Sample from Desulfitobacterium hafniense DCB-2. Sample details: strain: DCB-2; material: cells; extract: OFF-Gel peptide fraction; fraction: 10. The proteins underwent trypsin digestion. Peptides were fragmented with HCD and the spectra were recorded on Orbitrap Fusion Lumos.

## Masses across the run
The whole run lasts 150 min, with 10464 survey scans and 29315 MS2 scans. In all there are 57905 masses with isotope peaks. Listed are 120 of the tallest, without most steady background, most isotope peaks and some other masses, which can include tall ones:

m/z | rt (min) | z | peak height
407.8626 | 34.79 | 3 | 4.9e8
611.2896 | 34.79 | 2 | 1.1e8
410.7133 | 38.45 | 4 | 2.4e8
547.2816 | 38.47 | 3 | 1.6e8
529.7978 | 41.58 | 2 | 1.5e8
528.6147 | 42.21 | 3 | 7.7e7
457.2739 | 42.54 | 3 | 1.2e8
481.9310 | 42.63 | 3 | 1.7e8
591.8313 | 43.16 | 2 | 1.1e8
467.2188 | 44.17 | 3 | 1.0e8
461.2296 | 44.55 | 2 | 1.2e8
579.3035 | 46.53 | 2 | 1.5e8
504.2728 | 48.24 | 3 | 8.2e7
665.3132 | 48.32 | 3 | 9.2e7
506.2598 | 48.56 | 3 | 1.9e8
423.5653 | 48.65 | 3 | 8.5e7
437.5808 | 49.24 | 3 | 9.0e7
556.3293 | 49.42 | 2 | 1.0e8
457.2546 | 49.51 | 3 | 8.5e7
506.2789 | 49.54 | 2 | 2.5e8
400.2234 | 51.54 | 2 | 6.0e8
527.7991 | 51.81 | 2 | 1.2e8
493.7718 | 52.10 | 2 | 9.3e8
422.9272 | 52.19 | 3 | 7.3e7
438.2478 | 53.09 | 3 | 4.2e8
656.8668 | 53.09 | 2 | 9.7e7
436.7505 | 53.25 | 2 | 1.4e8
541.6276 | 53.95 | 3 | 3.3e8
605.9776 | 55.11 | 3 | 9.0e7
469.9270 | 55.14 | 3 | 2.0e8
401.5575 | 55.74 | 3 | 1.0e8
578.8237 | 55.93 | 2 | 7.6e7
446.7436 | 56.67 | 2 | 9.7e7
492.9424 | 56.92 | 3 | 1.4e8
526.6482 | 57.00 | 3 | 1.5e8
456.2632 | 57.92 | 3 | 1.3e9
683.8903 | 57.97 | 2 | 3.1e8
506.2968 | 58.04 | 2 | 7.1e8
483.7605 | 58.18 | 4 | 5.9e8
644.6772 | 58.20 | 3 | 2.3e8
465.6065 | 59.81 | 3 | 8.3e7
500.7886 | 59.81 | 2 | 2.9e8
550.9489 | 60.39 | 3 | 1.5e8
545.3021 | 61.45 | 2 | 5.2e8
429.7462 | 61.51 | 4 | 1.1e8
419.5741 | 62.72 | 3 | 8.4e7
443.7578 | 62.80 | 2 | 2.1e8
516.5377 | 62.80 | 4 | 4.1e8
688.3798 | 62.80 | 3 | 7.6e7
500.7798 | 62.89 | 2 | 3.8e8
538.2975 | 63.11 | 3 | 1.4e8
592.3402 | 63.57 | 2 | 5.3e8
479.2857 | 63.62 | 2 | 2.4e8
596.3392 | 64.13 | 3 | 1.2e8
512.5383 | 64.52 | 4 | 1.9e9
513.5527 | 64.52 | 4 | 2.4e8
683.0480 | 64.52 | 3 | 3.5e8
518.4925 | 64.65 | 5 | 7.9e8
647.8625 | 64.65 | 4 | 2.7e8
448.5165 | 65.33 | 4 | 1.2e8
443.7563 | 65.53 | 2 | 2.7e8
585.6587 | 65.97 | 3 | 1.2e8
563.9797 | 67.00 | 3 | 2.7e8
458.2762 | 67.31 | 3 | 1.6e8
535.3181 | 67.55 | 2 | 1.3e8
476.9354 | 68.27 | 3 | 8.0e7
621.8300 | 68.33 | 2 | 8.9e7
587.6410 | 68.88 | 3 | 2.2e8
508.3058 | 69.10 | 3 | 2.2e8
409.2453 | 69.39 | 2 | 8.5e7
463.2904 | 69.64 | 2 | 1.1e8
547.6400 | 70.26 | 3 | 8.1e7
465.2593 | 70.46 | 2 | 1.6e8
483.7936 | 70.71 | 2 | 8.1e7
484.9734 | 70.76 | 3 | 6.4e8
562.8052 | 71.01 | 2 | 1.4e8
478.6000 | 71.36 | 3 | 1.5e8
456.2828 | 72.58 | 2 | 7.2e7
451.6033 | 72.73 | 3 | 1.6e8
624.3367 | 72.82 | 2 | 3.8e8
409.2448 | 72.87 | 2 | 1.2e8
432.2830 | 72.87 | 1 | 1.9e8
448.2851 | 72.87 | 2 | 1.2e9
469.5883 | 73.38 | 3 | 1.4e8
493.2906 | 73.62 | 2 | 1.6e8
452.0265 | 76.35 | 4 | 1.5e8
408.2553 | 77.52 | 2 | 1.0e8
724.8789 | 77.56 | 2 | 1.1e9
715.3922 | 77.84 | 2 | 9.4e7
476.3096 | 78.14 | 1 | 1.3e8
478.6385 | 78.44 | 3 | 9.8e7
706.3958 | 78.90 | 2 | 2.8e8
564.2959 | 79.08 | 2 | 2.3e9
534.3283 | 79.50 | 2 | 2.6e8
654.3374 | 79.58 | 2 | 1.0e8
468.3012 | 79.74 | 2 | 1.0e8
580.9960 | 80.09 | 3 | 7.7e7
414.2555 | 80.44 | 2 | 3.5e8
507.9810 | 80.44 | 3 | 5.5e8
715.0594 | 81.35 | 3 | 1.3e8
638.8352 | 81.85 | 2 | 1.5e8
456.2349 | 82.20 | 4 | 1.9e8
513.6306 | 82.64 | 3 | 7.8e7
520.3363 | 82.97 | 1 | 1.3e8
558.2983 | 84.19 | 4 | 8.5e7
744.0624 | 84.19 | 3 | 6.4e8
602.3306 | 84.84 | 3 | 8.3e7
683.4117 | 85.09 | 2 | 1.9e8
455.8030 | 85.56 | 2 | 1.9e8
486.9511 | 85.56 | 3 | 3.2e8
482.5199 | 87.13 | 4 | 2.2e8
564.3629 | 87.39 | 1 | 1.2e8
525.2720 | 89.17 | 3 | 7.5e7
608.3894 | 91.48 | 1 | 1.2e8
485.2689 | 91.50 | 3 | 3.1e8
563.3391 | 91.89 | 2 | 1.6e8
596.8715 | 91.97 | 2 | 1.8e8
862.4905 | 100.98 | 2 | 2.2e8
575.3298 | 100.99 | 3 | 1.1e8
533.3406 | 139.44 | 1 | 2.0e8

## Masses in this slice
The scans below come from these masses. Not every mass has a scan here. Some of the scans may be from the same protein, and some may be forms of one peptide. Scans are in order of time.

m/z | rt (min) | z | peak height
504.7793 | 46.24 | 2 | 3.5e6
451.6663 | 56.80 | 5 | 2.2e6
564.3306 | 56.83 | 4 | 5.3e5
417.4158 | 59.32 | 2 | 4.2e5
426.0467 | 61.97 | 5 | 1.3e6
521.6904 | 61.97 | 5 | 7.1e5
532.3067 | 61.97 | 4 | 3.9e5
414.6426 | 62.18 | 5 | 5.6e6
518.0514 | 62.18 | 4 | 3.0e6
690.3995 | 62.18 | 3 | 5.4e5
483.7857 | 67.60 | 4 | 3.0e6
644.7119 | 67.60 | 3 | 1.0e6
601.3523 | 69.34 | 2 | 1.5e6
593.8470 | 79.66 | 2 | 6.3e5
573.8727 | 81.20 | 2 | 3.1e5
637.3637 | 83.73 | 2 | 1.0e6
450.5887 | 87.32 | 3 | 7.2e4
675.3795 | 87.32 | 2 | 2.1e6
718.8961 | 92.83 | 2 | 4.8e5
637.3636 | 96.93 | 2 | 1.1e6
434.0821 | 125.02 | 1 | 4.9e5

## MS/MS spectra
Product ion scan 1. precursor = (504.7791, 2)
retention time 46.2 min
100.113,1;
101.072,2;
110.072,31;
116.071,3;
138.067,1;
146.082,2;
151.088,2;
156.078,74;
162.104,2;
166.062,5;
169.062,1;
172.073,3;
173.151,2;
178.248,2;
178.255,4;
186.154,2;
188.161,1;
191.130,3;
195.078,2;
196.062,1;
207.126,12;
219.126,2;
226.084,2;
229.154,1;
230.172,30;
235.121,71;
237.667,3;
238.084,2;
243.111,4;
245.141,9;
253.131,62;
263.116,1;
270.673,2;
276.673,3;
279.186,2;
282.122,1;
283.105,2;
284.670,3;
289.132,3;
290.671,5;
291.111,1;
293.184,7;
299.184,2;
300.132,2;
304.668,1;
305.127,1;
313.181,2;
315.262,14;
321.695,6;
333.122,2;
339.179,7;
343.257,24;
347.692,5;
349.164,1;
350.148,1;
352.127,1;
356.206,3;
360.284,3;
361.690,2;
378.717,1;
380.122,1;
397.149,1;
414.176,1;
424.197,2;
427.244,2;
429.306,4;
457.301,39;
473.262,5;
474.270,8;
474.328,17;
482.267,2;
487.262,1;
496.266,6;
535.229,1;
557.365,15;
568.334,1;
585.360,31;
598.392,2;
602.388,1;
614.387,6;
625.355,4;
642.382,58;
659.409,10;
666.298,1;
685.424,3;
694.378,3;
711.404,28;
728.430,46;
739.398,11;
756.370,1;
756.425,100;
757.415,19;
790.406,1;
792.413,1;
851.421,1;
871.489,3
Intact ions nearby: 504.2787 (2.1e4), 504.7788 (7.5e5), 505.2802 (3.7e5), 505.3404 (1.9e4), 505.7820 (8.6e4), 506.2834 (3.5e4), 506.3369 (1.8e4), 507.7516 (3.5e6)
Sequence: (tmt)-LNQGNPH
Estimated probability: 0.99
Competing matches: none
Source protein: Cell division protein (Dhaf_2994, B8FYU4)
Matched peaks:
m/z 756.425: b5+
m/z 156.078: y1+
m/z 235.121: y2-H2O+
m/z 253.131: y2+
m/z 642.382: b4+
m/z 728.430: a5+
m/z 457.301: b2+
m/z 110.072: imm. H
m/z 585.360: b3+
m/z 230.172: whole tag
m/z 343.257: b1+
m/z 557.365: a3+
m/z 315.262: a1+
m/z 739.398: b5-NH3+
m/z 496.266: precursor-NH3++
m/z 614.387: a4+
m/z 429.306: a2+
m/z 625.355: b4-NH3+
m/z 243.111: int NQ
m/z 172.073: int GN
m/z 300.132: int NQG
m/z 424.197: y4+
m/z 101.072: imm. Q
m/z 414.176: int NQGN
m/z 138.067: y1-H2O+
m/z 568.334: b3-NH3+
m/z 349.164: y3-H2O+
m/z 535.229: y5-NH3+
m/z 666.298: y6+
m/z 350.148: y3-NH3+

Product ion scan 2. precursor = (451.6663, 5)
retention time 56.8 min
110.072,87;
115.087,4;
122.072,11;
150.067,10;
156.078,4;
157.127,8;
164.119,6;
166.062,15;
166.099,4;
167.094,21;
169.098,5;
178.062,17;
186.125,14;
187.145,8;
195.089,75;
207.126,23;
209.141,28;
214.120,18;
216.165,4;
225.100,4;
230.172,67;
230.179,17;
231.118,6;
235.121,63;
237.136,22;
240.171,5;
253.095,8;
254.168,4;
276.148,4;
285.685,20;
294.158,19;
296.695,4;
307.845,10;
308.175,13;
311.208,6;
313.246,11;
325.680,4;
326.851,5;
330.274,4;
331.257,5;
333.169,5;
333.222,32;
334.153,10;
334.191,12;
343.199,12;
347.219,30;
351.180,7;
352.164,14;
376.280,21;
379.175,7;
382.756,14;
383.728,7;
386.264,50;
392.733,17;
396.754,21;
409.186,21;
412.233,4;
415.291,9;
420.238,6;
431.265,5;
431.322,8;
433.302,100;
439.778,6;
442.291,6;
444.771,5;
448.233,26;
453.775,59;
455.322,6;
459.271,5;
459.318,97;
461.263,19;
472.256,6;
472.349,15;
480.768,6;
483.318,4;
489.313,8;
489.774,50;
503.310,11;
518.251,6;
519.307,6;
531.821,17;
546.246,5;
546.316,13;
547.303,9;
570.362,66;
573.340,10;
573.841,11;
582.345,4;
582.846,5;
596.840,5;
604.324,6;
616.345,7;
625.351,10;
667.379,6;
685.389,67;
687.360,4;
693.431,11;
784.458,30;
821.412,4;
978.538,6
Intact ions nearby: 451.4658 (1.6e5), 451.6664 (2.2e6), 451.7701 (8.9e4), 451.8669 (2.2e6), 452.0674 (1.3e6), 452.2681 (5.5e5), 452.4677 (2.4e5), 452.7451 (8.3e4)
Sequence: TK(tmt)PHVNVGTIGHVDHGK(tmt)
Estimated probability: 0.99
Competing matches: none
Source protein: Elongation factor Tu (tuf, B8G1W4)
Matched peaks:
m/z 433.302: y2+
m/z 459.318: b2+
m/z 110.072: imm. H
m/z 195.089: int GH
m/z 685.389: y4+
m/z 230.172: whole tag
m/z 570.362: y3+
m/z 235.121: int PH
m/z 453.775: b6++
m/z 489.774: y7++
m/z 784.458: y5+
m/z 347.219: b4++
m/z 209.141: int HV-CO
m/z 448.233: int PHVN
m/z 207.126: int PH-CO
m/z 237.136: int HV
m/z 396.754: b5++
m/z 376.280: y1+
m/z 167.094: int GH-CO
m/z 409.186: int GHVD
m/z 285.685: y3++
m/z 294.158: int GHV
m/z 461.263: y6++
m/z 214.120: int VN
m/z 531.821: b8++
m/z 392.733: y5++
m/z 186.125: int VN-CO
m/z 352.164: int HVD
m/z 308.175: int IGH
m/z 546.316: y8++
m/z 334.191: y4-H2O++
m/z 343.199: y4++
m/z 693.431: b4+
m/z 503.310: b7++
m/z 573.841: b9-H2O++ isotope
m/z 307.845: y6+++
m/z 573.340: b9-H2O++
m/z 625.351: y10++
m/z 547.303: int PHVNV
m/z 415.291: y2-H2O+
m/z 431.322: a2+
m/z 253.095: int DH
m/z 616.345: y10-H2O++
m/z 383.728: y5-H2O++
m/z 351.180: int HVN
m/z 455.322: int K(tmt)P
m/z 604.324: int PHVNVG
m/z 480.768: y7-H2O++
m/z 442.291: b2-NH3+
m/z 667.379: y4-H2O+
m/z 978.538: y7+
m/z 326.851: y7+++
m/z 444.771: b6-H2O++
m/z 582.846: b9++ isotope
m/z 596.840: y9++
m/z 582.345: b9++
m/z 225.100: int DH-CO

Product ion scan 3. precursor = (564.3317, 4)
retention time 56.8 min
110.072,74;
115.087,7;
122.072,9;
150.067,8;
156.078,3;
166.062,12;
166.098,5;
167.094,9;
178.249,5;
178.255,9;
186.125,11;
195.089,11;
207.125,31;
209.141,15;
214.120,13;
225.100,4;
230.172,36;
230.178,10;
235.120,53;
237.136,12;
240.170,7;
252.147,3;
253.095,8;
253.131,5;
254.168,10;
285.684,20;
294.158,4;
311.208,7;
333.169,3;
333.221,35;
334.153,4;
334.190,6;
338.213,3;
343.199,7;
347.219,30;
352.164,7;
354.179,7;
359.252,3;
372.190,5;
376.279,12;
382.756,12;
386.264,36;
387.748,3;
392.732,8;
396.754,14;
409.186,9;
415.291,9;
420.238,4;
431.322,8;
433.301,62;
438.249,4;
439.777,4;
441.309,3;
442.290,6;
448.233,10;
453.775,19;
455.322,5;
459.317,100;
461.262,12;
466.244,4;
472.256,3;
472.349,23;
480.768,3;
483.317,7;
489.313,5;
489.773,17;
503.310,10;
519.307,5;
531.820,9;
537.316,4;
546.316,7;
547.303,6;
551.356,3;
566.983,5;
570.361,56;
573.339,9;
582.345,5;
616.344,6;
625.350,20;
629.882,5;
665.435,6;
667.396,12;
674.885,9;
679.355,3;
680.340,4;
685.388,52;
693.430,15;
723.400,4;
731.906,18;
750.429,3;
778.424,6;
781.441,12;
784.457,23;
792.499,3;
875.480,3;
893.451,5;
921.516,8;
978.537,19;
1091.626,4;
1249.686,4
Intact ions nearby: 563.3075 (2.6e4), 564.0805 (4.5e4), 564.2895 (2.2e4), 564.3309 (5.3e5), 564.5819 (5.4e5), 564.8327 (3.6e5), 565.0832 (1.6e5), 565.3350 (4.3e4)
Same neutral mass as scan 2, at another charge and at about the same time. The peaks in common include scan 2's y4++, y5+, y5++, y6++, y7+, y7++, y8++ and y10++.
Sequence: TK(tmt)PHVNVGTIGHVDHGK(tmt)
Estimated probability: 0.99
Competing matches: none
Source protein: Elongation factor Tu (tuf, B8G1W4)
Matched peaks:
m/z 459.317: b2+
m/z 110.072: imm. H
m/z 433.301: y2+
m/z 570.361: y3+
m/z 235.120: int PH
m/z 685.388: y4+
m/z 230.172: whole tag
m/z 207.125: int PH-CO
m/z 347.219: b4++
m/z 784.457: y5+
m/z 285.684: y3++
m/z 625.350: y10++
m/z 978.537: y7+
m/z 453.775: b6++
m/z 731.906: y12++
m/z 489.773: y7++
m/z 693.430: b4+
m/z 209.141: int HV-CO
m/z 396.754: b5++
m/z 214.120: int VN
m/z 781.441: y13++
m/z 376.279: y1+
m/z 237.136: int HV
m/z 667.396: b11++
m/z 461.262: y6++
m/z 195.089: int GH
m/z 186.125: int VN-CO
m/z 448.233: int PHVN
m/z 503.310: b7++
m/z 573.339: b9-H2O++
m/z 531.820: b8++
m/z 167.094: int GH-CO
m/z 674.885: y11++
m/z 415.291: y2-H2O+
m/z 409.186: int GHVD
m/z 431.322: a2+
m/z 392.732: y5++
m/z 921.516: y6+
m/z 253.095: int DH
m/z 546.316: y8++
m/z 343.199: y4++
m/z 352.164: int HVD
m/z 442.290: b2-NH3+
m/z 334.190: y4-H2O++
m/z 616.344: y10-H2O++
m/z 665.435: a4+
m/z 547.303: int PHVNV
m/z 582.345: b9++
m/z 372.190: int NVGT
m/z 629.882: b10-H2O++
m/z 455.322: int K(tmt)P
m/z 566.983: y14+++
m/z 1249.686: y10+
m/z 1091.626: y8+
m/z 225.100: int DH-CO
m/z 723.400: y12-NH3++
m/z 537.316: y8-H2O++
m/z 294.158: int GHV
m/z 441.309: b2-H2O+
m/z 480.768: y7-H2O++
m/z 359.252: y1-NH3+
m/z 792.499: b5+
m/z 387.748: b5-H2O++
m/z 338.213: b4-H2O++

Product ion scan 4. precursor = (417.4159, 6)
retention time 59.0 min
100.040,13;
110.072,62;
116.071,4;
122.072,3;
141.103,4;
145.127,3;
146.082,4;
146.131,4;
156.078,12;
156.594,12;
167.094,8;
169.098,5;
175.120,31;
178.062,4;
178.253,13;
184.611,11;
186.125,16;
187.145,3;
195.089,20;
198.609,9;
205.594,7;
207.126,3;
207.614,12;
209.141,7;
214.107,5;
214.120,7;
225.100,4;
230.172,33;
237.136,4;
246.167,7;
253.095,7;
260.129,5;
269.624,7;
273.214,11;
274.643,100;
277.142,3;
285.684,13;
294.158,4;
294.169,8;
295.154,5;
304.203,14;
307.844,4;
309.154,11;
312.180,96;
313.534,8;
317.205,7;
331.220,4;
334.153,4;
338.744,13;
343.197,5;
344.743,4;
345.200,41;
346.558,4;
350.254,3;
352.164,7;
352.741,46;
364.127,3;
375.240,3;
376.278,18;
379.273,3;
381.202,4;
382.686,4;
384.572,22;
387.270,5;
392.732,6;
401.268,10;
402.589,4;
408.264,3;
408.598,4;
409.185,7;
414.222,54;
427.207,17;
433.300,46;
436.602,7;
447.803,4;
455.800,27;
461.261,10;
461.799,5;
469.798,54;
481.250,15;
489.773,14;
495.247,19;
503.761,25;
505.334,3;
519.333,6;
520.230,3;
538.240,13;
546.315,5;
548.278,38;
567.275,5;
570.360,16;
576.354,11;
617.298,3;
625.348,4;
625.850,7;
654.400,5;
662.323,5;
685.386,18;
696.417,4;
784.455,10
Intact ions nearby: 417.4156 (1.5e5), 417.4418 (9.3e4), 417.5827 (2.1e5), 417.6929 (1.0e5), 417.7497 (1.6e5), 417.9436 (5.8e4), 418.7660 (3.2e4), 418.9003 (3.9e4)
Relative to scan 3, the neutral mass is about 245.15 Da heavier. Recurring here: that scan's y4+, y4++, y5+, y5++, y6++, y7++, y8++ and y10++. Shifted by that mass, divided by the ion's charge: scan 3's b4++ to 469.798, b5++ to 519.333, b6++ to 576.354, b8++ to 654.400.
Sequence: (tmt)-TK(tmt)P(ox)HVNVGTIGHVDHGK(tmt)
Estimated probability: 0.65
Competing matches: (tmt)-TK(tmt)PH(ox)VNVGTIGHVDHGK(tmt), probability 0.10; something unlisted, probability 0.25
Positional isomers that this scan does not fully resolve.
Source protein: Elongation factor Tu (tuf, B8G1W4), if the peptide is right
Matched peaks (best match):
m/z 110.072: imm. H
m/z 469.798: b4++
m/z 433.300: y2+
m/z 230.172: whole tag
m/z 384.572: b6+++
m/z 376.278: y1+
m/z 685.386: y4+
m/z 570.360: y3+
m/z 489.773: y7++
m/z 285.684: y3++
m/z 576.354: b6++
m/z 461.261: y6++
m/z 784.455: y5+
m/z 401.268: b3++
m/z 313.534: b4+++
m/z 436.602: b8+++
m/z 352.164: int HVD
m/z 409.185: int GHVD
m/z 519.333: b5++
m/z 392.732: y5++
m/z 546.315: y8++
m/z 654.400: b8++
m/z 343.197: y4++
m/z 625.348: y10++
m/z 294.158: int GHV
m/z 344.743: b2++
m/z 696.417: b9-NH3++
m/z 331.220: b1+
m/z 307.844: y6+++
m/z 346.558: b5+++

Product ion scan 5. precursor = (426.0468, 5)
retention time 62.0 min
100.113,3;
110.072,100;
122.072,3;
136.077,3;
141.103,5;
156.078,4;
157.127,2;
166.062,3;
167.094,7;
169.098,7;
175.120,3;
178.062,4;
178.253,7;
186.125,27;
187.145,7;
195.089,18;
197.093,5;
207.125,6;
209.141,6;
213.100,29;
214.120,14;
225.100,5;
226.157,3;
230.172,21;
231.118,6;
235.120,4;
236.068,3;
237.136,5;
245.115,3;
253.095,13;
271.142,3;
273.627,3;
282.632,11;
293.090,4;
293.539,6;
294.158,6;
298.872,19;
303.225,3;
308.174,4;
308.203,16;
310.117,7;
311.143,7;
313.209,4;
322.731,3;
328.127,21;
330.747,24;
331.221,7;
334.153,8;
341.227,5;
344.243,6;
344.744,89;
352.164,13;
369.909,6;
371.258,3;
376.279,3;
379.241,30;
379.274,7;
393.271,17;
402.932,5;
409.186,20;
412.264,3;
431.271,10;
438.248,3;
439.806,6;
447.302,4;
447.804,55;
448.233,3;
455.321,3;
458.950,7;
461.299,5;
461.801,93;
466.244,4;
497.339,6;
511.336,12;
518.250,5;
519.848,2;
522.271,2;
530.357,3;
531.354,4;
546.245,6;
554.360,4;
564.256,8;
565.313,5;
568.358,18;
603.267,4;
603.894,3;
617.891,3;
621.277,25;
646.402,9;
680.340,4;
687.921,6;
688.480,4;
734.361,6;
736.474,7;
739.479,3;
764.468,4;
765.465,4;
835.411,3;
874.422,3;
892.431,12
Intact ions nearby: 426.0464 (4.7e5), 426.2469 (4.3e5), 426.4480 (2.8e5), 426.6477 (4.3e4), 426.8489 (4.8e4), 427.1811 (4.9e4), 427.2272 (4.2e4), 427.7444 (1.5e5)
Sequence: (tmt)-TK(tmt)PHVNVGTIGHVDHG
Estimated probability: 0.99
Competing matches: none
Source protein: Elongation factor Tu (tuf, B8G1W4)
Matched peaks:
m/z 110.072: imm. H
m/z 461.801: b4++
m/z 344.744: b2++
m/z 379.241: b6+++
m/z 213.100: y2+
m/z 186.125: int VN-CO
m/z 621.277: y6+
m/z 328.127: y3+
m/z 230.172: whole tag
m/z 409.186: y4-H2O+
m/z 568.358: b6++
m/z 195.089: y2-H2O+
m/z 393.271: b3++
m/z 308.203: b4+++
m/z 214.120: int VN
m/z 253.095: int DH
m/z 352.164: int HVD
m/z 511.336: b5++
m/z 892.431: y9+
m/z 282.632: y5++
m/z 431.271: b8+++
m/z 646.402: b8++
m/z 564.256: y5+
m/z 310.117: y3-H2O+
m/z 311.143: y6++
m/z 331.221: b1+
m/z 294.158: int GHV
m/z 687.921: b9-H2O++
m/z 546.245: y5-H2O+
m/z 207.125: int PH-CO
m/z 209.141: int HV-CO
m/z 734.361: y7+
m/z 225.100: int DH-CO
m/z 341.227: b5+++
m/z 237.136: int HV
m/z 603.267: y6-H2O+
m/z 308.174: int IGH
m/z 235.120: int PH
m/z 688.480: b2+
m/z 617.891: b7++
m/z 412.264: b7+++
m/z 874.422: y9-H2O+
m/z 303.225: a1+
m/z 835.411: y8+
m/z 448.233: int PHVN
m/z 273.627: y5-H2O++
m/z 455.321: int K(tmt)P
m/z 271.142: int NVG

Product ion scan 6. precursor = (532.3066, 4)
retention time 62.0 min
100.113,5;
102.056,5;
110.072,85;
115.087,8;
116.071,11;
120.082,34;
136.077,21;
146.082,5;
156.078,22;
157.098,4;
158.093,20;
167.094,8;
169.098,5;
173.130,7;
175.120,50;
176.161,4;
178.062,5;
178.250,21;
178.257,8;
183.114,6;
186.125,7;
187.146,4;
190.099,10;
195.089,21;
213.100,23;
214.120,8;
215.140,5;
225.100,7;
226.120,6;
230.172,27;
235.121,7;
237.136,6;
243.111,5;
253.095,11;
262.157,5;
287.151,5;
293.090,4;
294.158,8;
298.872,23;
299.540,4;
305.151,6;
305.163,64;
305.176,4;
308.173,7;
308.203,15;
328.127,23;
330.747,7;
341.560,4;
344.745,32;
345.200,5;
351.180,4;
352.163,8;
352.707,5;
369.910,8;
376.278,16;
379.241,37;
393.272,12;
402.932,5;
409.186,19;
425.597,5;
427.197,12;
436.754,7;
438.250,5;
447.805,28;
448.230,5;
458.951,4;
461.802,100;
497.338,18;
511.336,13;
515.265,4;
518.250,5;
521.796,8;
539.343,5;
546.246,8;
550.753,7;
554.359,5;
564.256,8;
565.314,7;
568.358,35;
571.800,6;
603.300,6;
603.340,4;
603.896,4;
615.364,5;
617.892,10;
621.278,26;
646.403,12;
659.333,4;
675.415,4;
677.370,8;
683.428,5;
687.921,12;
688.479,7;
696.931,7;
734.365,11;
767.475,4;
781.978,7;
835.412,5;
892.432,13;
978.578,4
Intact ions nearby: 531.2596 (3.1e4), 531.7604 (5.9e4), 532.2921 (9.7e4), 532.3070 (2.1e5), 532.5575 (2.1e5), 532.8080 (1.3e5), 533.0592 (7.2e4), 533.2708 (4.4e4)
The same neutral mass as scan 5, in a different charge state and at about the same time. Recurring here: that scan's b8++, y2+, y3+, y5+, y6+, y7+, y8+ and y9+.
Sequence: (tmt)-TK(tmt)PHVNVGTIGHVDHG
Estimated probability: 0.99
Competing matches: none
Source protein: Elongation factor Tu (tuf, B8G1W4)
Matched peaks:
m/z 461.802: b4++
m/z 110.072: imm. H
m/z 379.241: b6+++
m/z 568.358: b6++
m/z 344.745: b2++
m/z 230.172: whole tag
m/z 621.278: y6+
m/z 328.127: y3+
m/z 213.100: y2+
m/z 195.089: y2-H2O+
m/z 409.186: y4-H2O+
m/z 308.203: b4+++
m/z 511.336: b5++
m/z 892.432: y9+
m/z 427.197: y4+
m/z 687.921: b9-H2O++
m/z 393.272: b3++
m/z 646.403: b8++
m/z 734.365: y7+
m/z 253.095: int DH
m/z 617.892: b7++
m/z 546.246: y5-H2O+
m/z 352.163: int HVD
m/z 214.120: int VN
m/z 564.256: y5+
m/z 294.158: int GHV
m/z 781.978: b11++
m/z 186.125: int VN-CO
m/z 235.121: int PH
m/z 688.479: b2+
m/z 225.100: int DH-CO
m/z 308.173: int IGH
m/z 696.931: b9++
m/z 237.136: int HV
m/z 835.412: y8+
m/z 215.140: int TI
m/z 448.230: int PHVN
m/z 187.146: int TI-CO
m/z 157.098: int VG
m/z 351.180: int HVN

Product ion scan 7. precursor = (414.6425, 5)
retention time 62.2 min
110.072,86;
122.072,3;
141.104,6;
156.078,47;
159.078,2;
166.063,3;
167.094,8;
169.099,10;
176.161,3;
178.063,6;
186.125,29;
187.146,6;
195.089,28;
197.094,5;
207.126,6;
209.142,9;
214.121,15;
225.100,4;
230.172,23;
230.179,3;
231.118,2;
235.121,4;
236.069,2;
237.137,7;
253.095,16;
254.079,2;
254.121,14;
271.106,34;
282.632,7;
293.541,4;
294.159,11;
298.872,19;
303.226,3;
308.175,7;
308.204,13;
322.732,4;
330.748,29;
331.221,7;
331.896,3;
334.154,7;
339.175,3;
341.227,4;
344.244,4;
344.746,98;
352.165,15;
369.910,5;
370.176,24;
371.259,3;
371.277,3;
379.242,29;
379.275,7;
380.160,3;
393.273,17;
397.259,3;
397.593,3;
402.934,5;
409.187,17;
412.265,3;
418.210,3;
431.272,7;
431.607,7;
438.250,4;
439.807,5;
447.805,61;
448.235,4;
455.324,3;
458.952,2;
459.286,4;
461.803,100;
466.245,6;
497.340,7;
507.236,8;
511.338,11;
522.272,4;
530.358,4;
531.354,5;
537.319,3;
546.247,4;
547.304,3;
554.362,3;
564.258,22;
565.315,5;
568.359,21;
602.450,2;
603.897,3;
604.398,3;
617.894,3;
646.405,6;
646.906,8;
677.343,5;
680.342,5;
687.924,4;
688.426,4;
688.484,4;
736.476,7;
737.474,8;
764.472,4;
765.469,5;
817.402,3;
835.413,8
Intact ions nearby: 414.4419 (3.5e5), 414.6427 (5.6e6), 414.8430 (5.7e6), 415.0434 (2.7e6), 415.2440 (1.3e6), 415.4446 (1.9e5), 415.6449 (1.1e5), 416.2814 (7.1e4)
Compared with scan 6, this peptide measures about 57.02 Da lighter. The peaks in common include that scan's b3++, b4++, b4+++, b5++, b6++, b6+++, b7++ and b8++. Moved by the same mass: scan 6's y2+ to 156.078 (y1+ here), y3+ to 271.106 (y2+ here), y4+ to 370.176 (y3+ here), y5+ to 507.236 (y4+ here), y6+ to 564.258 (y5+ here).
Sequence: (tmt)-TK(tmt)PHVNVGTIGHVDH
Estimated probability: 0.99
Competing matches: none
Source protein: Elongation factor Tu (tuf, B8G1W4)
Matched peaks:
m/z 461.803: b4++
m/z 344.746: b2++
m/z 110.072: imm. H
m/z 156.078: y1+
m/z 271.106: y2+
m/z 186.125: int VN-CO
m/z 379.242: b6+++
m/z 195.089: int GH
m/z 370.176: y3+
m/z 230.172: whole tag
m/z 564.258: y5+
m/z 568.359: b6++
m/z 409.187: int GHVD
m/z 393.273: b3++
m/z 253.095: y2-H2O+
m/z 352.165: y3-H2O+
m/z 214.121: int VN
m/z 254.121: y4++
m/z 308.204: b4+++
m/z 294.159: int GHV
m/z 511.338: b5++
m/z 209.142: int HV-CO
m/z 167.094: int GH-CO
m/z 507.236: y4+
m/z 835.413: y8+
m/z 646.906: b8++ isotope
m/z 237.137: int HV
m/z 282.632: y5++
m/z 308.175: int IGH
m/z 331.221: b1+
m/z 431.272: b8+++
m/z 431.607: b8+++ isotope
m/z 646.405: b8++
m/z 207.126: int PH-CO
m/z 677.343: y6+
m/z 688.426: b9-H2O++ isotope
m/z 546.247: y5-H2O+
m/z 341.227: b5+++
m/z 235.121: int PH
m/z 687.924: b9-H2O++
m/z 688.484: b2+
m/z 448.235: int PHVN
m/z 547.304: int PHVNV
m/z 412.265: b7+++
m/z 617.894: b7++
m/z 817.402: y8-H2O+
m/z 339.175: y6++
m/z 303.226: a1+
m/z 418.210: y8++
m/z 455.324: int K(tmt)P
m/z 159.078: int GT

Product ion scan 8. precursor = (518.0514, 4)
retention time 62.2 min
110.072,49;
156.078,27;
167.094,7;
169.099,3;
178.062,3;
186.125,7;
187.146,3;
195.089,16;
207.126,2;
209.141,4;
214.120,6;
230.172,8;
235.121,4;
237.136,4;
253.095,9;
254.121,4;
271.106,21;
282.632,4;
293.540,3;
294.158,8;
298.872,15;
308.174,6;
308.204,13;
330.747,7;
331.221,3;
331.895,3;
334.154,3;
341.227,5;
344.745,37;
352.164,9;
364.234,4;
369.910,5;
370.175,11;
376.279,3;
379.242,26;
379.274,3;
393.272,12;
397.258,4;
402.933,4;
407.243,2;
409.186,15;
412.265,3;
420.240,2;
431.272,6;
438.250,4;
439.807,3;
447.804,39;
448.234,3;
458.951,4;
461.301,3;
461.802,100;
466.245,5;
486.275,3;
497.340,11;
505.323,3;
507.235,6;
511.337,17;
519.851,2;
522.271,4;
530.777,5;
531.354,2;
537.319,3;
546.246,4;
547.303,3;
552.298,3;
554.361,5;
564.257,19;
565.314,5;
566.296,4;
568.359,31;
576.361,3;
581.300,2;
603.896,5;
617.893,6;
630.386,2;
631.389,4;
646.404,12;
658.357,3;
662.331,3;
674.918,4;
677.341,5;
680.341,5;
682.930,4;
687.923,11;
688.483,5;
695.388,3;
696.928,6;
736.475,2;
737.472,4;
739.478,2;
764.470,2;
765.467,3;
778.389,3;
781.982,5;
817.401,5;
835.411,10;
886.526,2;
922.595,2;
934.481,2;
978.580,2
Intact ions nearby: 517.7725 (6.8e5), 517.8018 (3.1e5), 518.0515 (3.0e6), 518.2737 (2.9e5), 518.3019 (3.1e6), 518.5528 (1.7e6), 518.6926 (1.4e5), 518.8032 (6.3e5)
Same neutral mass as scan 7, in a different charge state and at about the same time. Shared peaks include that scan's y2+, y3+, y4+, y4++, y5+, y5++, y6+ and y8+.
Sequence: (tmt)-TK(tmt)PHVNVGTIGHVDH
Estimated probability: 0.99
Competing matches: none
Source protein: Elongation factor Tu (tuf, B8G1W4)
Matched peaks:
m/z 461.802: b4++
m/z 110.072: imm. H
m/z 344.745: b2++
m/z 568.359: b6++
m/z 156.078: y1+
m/z 379.242: b6+++
m/z 271.106: y2+
m/z 564.257: y5+
m/z 511.337: b5++
m/z 195.089: int GH
m/z 409.186: int GHVD
m/z 308.204: b4+++
m/z 646.404: b8++
m/z 393.272: b3++
m/z 370.175: y3+
m/z 687.923: b9-H2O++
m/z 835.411: y8+
m/z 253.095: y2-H2O+
m/z 352.164: y3-H2O+
m/z 294.158: int GHV
m/z 230.172: whole tag
m/z 186.125: int VN-CO
m/z 167.094: int GH-CO
m/z 696.928: b9++
m/z 214.120: int VN
m/z 507.235: y4+
m/z 308.174: int IGH
m/z 431.272: b8+++
m/z 617.893: b7++
m/z 677.341: y6+
m/z 341.227: b5+++
m/z 781.982: b11++
m/z 688.483: b2+
m/z 817.401: y8-H2O+
m/z 282.632: y5++
m/z 254.121: y4++
m/z 209.141: int HV-CO
m/z 237.136: int HV
m/z 546.246: y5-H2O+
m/z 235.121: int PH
m/z 778.389: y7+
m/z 448.234: int PHVN
m/z 412.265: b7+++
m/z 547.303: int PHVNV
m/z 331.221: b1+
m/z 207.126: int PH-CO
m/z 922.595: b4+
m/z 934.481: y9+
m/z 407.243: int IGHV

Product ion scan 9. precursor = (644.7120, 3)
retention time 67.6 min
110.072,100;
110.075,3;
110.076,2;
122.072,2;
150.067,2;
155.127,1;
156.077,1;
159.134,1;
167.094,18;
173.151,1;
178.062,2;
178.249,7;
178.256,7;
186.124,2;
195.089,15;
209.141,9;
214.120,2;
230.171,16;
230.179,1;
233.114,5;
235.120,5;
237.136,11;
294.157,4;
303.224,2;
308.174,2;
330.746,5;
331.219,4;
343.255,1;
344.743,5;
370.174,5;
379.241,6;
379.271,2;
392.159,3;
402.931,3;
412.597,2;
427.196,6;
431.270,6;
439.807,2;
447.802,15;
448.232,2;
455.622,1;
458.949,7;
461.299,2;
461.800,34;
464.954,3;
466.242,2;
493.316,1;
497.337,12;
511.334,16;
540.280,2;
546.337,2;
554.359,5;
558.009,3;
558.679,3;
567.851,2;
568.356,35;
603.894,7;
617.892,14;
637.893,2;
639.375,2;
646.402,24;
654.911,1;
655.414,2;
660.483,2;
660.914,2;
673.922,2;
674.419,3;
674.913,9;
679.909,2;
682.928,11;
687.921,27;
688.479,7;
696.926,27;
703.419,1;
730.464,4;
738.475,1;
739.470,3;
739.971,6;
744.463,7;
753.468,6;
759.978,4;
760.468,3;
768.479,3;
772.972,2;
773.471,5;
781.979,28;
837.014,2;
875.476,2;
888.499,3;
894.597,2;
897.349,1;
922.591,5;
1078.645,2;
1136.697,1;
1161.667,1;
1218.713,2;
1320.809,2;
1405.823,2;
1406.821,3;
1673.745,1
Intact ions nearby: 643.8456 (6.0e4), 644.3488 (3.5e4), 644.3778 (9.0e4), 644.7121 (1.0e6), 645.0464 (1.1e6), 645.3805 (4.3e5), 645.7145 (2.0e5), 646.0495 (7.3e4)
Compared with scan 7, the neutral mass is about 137.06 Da lighter. Recurring here: scan 7's b1+, b2+, b2++, b4++, b5++, b6++, b7++ and b8++. Moved by the same mass: that scan's y3+ to 233.114 (y2+ here), y4+ to 370.174 (y3+ here), y5+ to 427.196 (y4+ here), y6+ to 540.280 (y5+ here).
Sequence: (tmt)-TK(tmt)PHVNVGTIGHVD
Estimated probability: 0.99
Competing matches: none
Source protein: Elongation factor Tu (tuf, B8G1W4)
Matched peaks:
m/z 110.072: imm. H
m/z 568.356: b6++
m/z 461.800: b4++
m/z 781.979: b11++
m/z 687.921: b9-H2O++
m/z 696.926: b9++
m/z 646.402: b8++
m/z 167.094: int GH-CO
m/z 511.334: b5++
m/z 230.171: whole tag
m/z 195.089: int GH
m/z 617.892: b7++
m/z 237.136: int HV
m/z 209.141: int HV-CO
m/z 688.479: b2+
m/z 744.463: b10-H2O++
m/z 753.468: b10++
m/z 427.196: y4+
m/z 370.174: y3+
m/z 344.743: b2++
m/z 235.120: int PH
m/z 922.591: b4+
m/z 233.114: y2+
m/z 773.471: b11-NH3++
m/z 331.219: b1+
m/z 294.157: int GHV
m/z 214.120: int VN
m/z 637.893: b8-NH3++
m/z 772.972: b11-H2O++
m/z 660.483: a2+
m/z 303.224: a1+
m/z 894.597: a4+
m/z 186.124: int VN-CO
m/z 308.174: int IGH
m/z 540.280: y5+
m/z 448.232: int PHVN

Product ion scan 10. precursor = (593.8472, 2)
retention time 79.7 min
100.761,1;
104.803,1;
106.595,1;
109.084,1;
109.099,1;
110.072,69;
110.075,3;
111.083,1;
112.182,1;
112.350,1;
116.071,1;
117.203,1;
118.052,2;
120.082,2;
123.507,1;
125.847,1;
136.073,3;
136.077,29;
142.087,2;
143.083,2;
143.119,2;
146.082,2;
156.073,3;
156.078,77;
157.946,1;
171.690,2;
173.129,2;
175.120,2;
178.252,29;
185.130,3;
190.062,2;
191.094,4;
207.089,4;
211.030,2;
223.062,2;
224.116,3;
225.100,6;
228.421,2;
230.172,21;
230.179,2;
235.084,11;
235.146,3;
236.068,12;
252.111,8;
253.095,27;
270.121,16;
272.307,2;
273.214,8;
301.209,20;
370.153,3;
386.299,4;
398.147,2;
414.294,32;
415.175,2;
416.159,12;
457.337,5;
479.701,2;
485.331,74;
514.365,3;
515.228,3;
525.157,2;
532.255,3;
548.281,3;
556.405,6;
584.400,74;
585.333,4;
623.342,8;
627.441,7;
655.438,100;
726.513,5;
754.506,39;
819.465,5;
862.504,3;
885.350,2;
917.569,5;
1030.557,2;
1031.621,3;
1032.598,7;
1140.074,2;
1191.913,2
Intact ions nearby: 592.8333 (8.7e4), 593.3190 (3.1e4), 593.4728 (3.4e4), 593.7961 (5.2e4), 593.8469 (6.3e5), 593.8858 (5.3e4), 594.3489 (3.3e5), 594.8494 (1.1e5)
Sequence: (tmt)-ALAVAVYNH
Estimated probability: 0.99
Competing matches: none
Source protein: ATP-dependent Clp protease ATP-binding subunit ClpX (clpX, B8FVI0)
Matched peaks:
m/z 655.438: b5+
m/z 156.078: y1+
m/z 485.331: b3+
m/z 584.400: b4+
m/z 110.072: imm. H
m/z 754.506: b6+
m/z 414.294: b2+
m/z 136.077: imm. Y
m/z 253.095: y2-NH3+
m/z 230.172: whole tag
m/z 301.209: b1+
m/z 270.121: y2+
m/z 416.159: y3-NH3+
m/z 252.111: y2-H2O+
m/z 273.214: a1+
m/z 627.441: a5+
m/z 556.405: a4+
m/z 457.337: a3+
m/z 917.569: b7+
m/z 726.513: a6+
m/z 386.299: a2+
m/z 585.333: precursor-NH3++
m/z 185.130: int LA
m/z 1031.621: b8+
m/z 515.228: y4-NH3+
m/z 532.255: y4+
m/z 415.175: y3-H2O+

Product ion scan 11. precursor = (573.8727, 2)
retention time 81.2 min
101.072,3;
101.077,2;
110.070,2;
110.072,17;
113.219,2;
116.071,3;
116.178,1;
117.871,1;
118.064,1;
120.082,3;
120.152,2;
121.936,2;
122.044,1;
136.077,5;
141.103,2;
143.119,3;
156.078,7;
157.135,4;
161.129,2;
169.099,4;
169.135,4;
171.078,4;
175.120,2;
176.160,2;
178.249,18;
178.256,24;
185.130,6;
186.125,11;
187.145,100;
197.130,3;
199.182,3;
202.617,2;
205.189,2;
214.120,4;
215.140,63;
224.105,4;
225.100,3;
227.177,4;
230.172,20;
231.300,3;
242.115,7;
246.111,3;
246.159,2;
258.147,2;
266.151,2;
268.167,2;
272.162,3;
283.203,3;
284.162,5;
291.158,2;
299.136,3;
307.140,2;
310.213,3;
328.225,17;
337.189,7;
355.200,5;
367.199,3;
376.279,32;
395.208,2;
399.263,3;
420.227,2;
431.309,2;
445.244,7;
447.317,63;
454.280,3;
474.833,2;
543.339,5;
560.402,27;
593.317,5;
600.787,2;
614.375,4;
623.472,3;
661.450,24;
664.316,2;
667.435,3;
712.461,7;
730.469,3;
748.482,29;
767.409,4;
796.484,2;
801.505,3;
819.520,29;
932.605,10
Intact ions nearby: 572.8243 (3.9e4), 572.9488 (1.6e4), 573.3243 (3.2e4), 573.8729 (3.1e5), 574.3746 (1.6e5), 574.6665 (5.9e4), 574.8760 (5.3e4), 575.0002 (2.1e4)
Sequence: TLLASTLAK(tmt)
Estimated probability: 0.99
Competing matches: none
Source protein: ATP-dependent Clp protease ATP-binding subunit ClpX (clpX, B8FVI0)
Matched peaks:
m/z 187.145: a2+
m/z 215.140: b2+
m/z 447.317: y2+
m/z 376.279: y1+
m/z 819.520: y6+
m/z 748.482: y5+
m/z 560.402: y3+
m/z 661.450: y4+
m/z 230.172: whole tag
m/z 328.225: b3+
m/z 932.605: y7+
m/z 185.130: int LA
m/z 157.135: int LA-CO
m/z 227.177: int LL
m/z 730.469: y5-H2O+
m/z 197.130: b2-H2O+
m/z 801.505: y6-H2O+
m/z 272.162: int LAS
m/z 199.182: int LL-CO
m/z 310.213: b3-H2O+
m/z 399.263: b4+

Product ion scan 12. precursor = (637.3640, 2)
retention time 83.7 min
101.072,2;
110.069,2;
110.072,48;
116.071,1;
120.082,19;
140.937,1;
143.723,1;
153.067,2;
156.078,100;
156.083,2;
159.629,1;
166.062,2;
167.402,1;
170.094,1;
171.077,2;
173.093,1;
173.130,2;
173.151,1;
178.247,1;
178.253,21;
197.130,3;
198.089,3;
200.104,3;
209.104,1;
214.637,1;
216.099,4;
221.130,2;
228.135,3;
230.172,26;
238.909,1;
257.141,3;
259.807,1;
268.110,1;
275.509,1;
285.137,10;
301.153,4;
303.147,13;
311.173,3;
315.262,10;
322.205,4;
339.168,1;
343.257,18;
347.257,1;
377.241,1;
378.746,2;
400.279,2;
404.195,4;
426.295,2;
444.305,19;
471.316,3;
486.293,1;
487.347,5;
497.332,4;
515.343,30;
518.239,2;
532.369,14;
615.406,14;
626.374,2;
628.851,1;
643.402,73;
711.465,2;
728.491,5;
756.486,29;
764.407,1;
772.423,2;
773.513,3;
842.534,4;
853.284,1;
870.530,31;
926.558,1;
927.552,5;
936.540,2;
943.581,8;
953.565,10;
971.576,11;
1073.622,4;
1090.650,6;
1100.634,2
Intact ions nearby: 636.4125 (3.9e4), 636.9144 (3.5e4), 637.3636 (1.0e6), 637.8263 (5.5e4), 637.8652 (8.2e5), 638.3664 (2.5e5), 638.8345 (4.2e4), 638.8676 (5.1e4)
Sequence: (tmt)-ITAQLNTFH
Estimated probability: 0.99
Competing matches: none
Source protein: Extracellular solute-binding protein family 3 (Dhaf_2296, B8FT93)
Matched peaks:
m/z 156.078: y1+
m/z 643.402: b4+
m/z 110.072: imm. H
m/z 870.530: b6+
m/z 515.343: b3+
m/z 756.486: b5+
m/z 230.172: whole tag
m/z 444.305: b2+
m/z 120.082: imm. F
m/z 343.257: b1+
m/z 615.406: a4+
m/z 303.147: y2+
m/z 971.576: b7+
m/z 285.137: y2-H2O+
m/z 953.565: b7-H2O+
m/z 315.262: a1+
m/z 943.581: a7+
m/z 728.491: a5+
m/z 487.347: a3+
m/z 404.195: y3+
m/z 842.534: a6+
m/z 497.332: b3-H2O+
m/z 216.099: int NT
m/z 301.153: int TAQ
m/z 198.089: int NT-H2O
m/z 228.135: int LN
m/z 200.104: int AQ
m/z 101.072: imm. Q
m/z 1100.634: b8-H2O+
m/z 426.295: b2-H2O+
m/z 518.239: y4+
m/z 626.374: b4-NH3+
m/z 628.851: precursor-NH3++
m/z 173.093: int TA

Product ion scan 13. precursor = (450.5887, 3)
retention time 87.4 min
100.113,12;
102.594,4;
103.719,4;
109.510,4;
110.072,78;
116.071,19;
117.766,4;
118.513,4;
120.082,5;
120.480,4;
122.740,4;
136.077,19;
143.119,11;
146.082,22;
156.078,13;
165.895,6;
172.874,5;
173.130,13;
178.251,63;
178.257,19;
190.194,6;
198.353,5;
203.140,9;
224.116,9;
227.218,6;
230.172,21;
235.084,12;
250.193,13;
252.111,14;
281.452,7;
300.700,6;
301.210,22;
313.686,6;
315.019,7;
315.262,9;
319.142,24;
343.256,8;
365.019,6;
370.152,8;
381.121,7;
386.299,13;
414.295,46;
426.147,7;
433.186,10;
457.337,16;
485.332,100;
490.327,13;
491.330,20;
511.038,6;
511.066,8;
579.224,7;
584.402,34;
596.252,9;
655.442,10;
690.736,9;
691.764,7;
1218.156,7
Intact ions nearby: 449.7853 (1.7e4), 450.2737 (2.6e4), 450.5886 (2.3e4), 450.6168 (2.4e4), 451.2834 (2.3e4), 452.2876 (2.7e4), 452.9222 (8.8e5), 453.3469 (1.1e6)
Compared with scan 10, this peptide measures about 163.06 Da heavier. The peaks in common include scan 10's b1+, b2+, b3+, b4+ and b5+. Moved by the same mass: that scan's y1+ to 319.142 (y2+ here), y2+ to 433.186 (y3+ here).
Sequence: (tmt)-ALAVAVYNHY
Estimated probability: 0.99
Competing matches: none
Source protein: ATP-dependent Clp protease ATP-binding subunit ClpX (clpX, B8FVI0)
Matched peaks:
m/z 485.332: b3+
m/z 110.072: imm. H
m/z 414.295: b2+
m/z 584.402: b4+
m/z 319.142: y2+
m/z 301.210: b1+
m/z 230.172: whole tag
m/z 136.077: imm. Y
m/z 457.337: a3+
m/z 252.111: int NH
m/z 386.299: a2+
m/z 433.186: y3+
m/z 655.442: b5+
m/z 224.116: int NH-CO
m/z 596.252: y4+
m/z 579.224: y4-NH3+

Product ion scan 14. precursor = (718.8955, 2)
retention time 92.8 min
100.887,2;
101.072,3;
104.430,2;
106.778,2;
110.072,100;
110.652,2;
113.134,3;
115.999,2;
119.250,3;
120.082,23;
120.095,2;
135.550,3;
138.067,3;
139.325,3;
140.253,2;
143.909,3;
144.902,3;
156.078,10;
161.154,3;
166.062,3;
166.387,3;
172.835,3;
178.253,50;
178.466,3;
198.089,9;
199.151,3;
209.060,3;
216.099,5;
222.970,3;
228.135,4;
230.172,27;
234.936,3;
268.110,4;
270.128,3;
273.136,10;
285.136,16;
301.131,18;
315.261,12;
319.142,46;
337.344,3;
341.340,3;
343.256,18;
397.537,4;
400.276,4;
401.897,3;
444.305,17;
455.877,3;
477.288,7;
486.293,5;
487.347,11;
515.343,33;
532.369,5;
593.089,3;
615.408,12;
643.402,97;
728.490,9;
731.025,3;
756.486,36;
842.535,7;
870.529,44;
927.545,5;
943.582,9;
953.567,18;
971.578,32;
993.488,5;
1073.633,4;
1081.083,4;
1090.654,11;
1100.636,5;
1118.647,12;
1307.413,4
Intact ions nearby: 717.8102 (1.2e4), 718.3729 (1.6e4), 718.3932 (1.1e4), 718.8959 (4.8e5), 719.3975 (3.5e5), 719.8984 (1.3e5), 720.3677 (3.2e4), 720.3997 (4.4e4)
Compared with scan 12, this peptide measures about 163.06 Da heavier. Recurring here: scan 12's b1+, b2+, b3+, b4+, b5+, b6+ and b7+. Moved by the same mass: scan 12's y1+ to 319.142 (y2+ here).
Sequence: (tmt)-ITAQLNTFHY
Estimated probability: 0.99
Competing matches: none
Source protein: Extracellular solute-binding protein family 3 (Dhaf_2296, B8FT93)
Matched peaks:
m/z 110.072: imm. H
m/z 643.402: b4+
m/z 319.142: y2+
m/z 870.529: b6+
m/z 756.486: b5+
m/z 515.343: b3+
m/z 971.578: b7+
m/z 230.172: whole tag
m/z 120.082: imm. F
m/z 301.131: y2-H2O+
m/z 343.256: b1+
m/z 953.567: b7-H2O+
m/z 444.305: b2+
m/z 285.136: int FH
m/z 615.408: a4+
m/z 1118.647: b8+
m/z 315.261: a1+
m/z 487.347: a3+
m/z 1090.654: a8+
m/z 728.490: a5+
m/z 943.582: a7+
m/z 198.089: int NT-H2O
m/z 842.535: a6+
m/z 993.488: y8+
m/z 1100.636: b8-H2O+
m/z 216.099: int NT
m/z 228.135: int LN
m/z 101.072: imm. Q

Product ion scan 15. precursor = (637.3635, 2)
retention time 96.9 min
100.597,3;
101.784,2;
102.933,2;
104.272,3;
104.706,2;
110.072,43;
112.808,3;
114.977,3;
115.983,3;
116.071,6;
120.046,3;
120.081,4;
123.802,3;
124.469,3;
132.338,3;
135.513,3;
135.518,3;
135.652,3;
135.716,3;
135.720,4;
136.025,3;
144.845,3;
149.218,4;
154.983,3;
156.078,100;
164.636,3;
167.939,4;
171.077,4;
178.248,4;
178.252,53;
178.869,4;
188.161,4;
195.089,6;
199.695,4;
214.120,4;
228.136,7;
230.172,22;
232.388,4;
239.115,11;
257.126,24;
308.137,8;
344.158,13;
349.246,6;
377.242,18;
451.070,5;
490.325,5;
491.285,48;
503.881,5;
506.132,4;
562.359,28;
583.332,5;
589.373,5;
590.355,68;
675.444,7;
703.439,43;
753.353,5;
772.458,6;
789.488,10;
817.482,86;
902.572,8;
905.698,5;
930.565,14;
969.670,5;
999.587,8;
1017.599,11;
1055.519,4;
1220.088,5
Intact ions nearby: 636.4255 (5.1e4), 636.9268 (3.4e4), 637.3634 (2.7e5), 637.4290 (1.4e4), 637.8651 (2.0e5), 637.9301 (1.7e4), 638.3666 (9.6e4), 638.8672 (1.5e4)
Sequence: (tmt)-FNVLNISTH
Estimated probability: 0.99
Competing matches: none
Source protein: CDP-diacylglycerol--serine O-phosphatidyltransferase (Dhaf_3028, B8FZZ0)
Matched peaks:
m/z 156.078: y1+
m/z 817.482: b5+
m/z 590.355: b3+
m/z 491.285: b2+
m/z 110.072: imm. H
m/z 703.439: b4+
m/z 562.359: a3+
m/z 257.126: y2+
m/z 230.172: whole tag
m/z 377.242: b1+
m/z 930.565: b6+
m/z 344.158: y3+
m/z 239.115: y2-H2O+
m/z 1017.599: b7+
m/z 789.488: a5+
m/z 999.587: b7-H2O+
m/z 902.572: a6+
m/z 228.136: int LN
m/z 675.444: a4+
m/z 349.246: a1+
m/z 214.120: int NV
m/z 120.081: imm. F

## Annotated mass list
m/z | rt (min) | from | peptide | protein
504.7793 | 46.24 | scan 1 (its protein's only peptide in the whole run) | (tmt)-LNQGNPH | Cell division protein (B8FYU4) (rests on one peptide)
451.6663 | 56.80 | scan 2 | TK(tmt)PHVNVGTIGHVDHGK(tmt) | tuf
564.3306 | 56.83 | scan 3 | TK(tmt)PHVNVGTIGHVDHGK(tmt) | tuf
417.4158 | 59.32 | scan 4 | (tmt)-TK(tmt)P(ox)HVNVGTIGHVDHGK(tmt) (uncertain) | tuf, if the peptide is right
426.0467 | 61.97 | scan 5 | (tmt)-TK(tmt)PHVNVGTIGHVDHG | tuf
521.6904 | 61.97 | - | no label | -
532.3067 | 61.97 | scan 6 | (tmt)-TK(tmt)PHVNVGTIGHVDHG | tuf
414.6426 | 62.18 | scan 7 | (tmt)-TK(tmt)PHVNVGTIGHVDH | tuf
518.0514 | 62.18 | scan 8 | (tmt)-TK(tmt)PHVNVGTIGHVDH | tuf
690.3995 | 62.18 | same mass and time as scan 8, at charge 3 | (tmt)-TK(tmt)PHVNVGTIGHVDH | tuf
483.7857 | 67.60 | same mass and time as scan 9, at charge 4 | (tmt)-TK(tmt)PHVNVGTIGHVD | tuf
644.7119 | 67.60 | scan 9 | (tmt)-TK(tmt)PHVNVGTIGHVD | tuf
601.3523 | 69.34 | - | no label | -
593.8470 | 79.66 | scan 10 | (tmt)-ALAVAVYNH | clpX
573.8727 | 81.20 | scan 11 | TLLASTLAK(tmt) | clpX
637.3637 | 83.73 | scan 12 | (tmt)-ITAQLNTFH | Extracellular solute-binding protein family 3 (B8FT93)
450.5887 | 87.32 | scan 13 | (tmt)-ALAVAVYNHY | clpX
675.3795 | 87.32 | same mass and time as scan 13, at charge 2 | (tmt)-ALAVAVYNHY | clpX
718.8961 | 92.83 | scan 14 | (tmt)-ITAQLNTFHY | Extracellular solute-binding protein family 3 (B8FT93)
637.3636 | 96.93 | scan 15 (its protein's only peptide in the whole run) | (tmt)-FNVLNISTH | CDP-diacylglycerol--serine O-phosphatidyltransferase (B8FZZ0) (rests on one peptide)
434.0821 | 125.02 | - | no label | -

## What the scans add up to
- Scans 2, 3, 5, 6, 7, 8 and 9: 4 peptides of Elongation factor Tu (tuf, B8G1W4). These scans cover residues 9-25 of its 400 residues. Scan 4 may belong here too.
- Scans 10, 11 and 13: 3 peptides of ATP-dependent Clp protease ATP-binding subunit ClpX (clpX, B8FVI0). These scans cover residues 84-93 and 123-131 of its 421 residues.
- Scans 12 and 14: 2 peptides of Extracellular solute-binding protein family 3 (Dhaf_2296, B8FT93). These scans cover residues 164-173 of its 282 residues.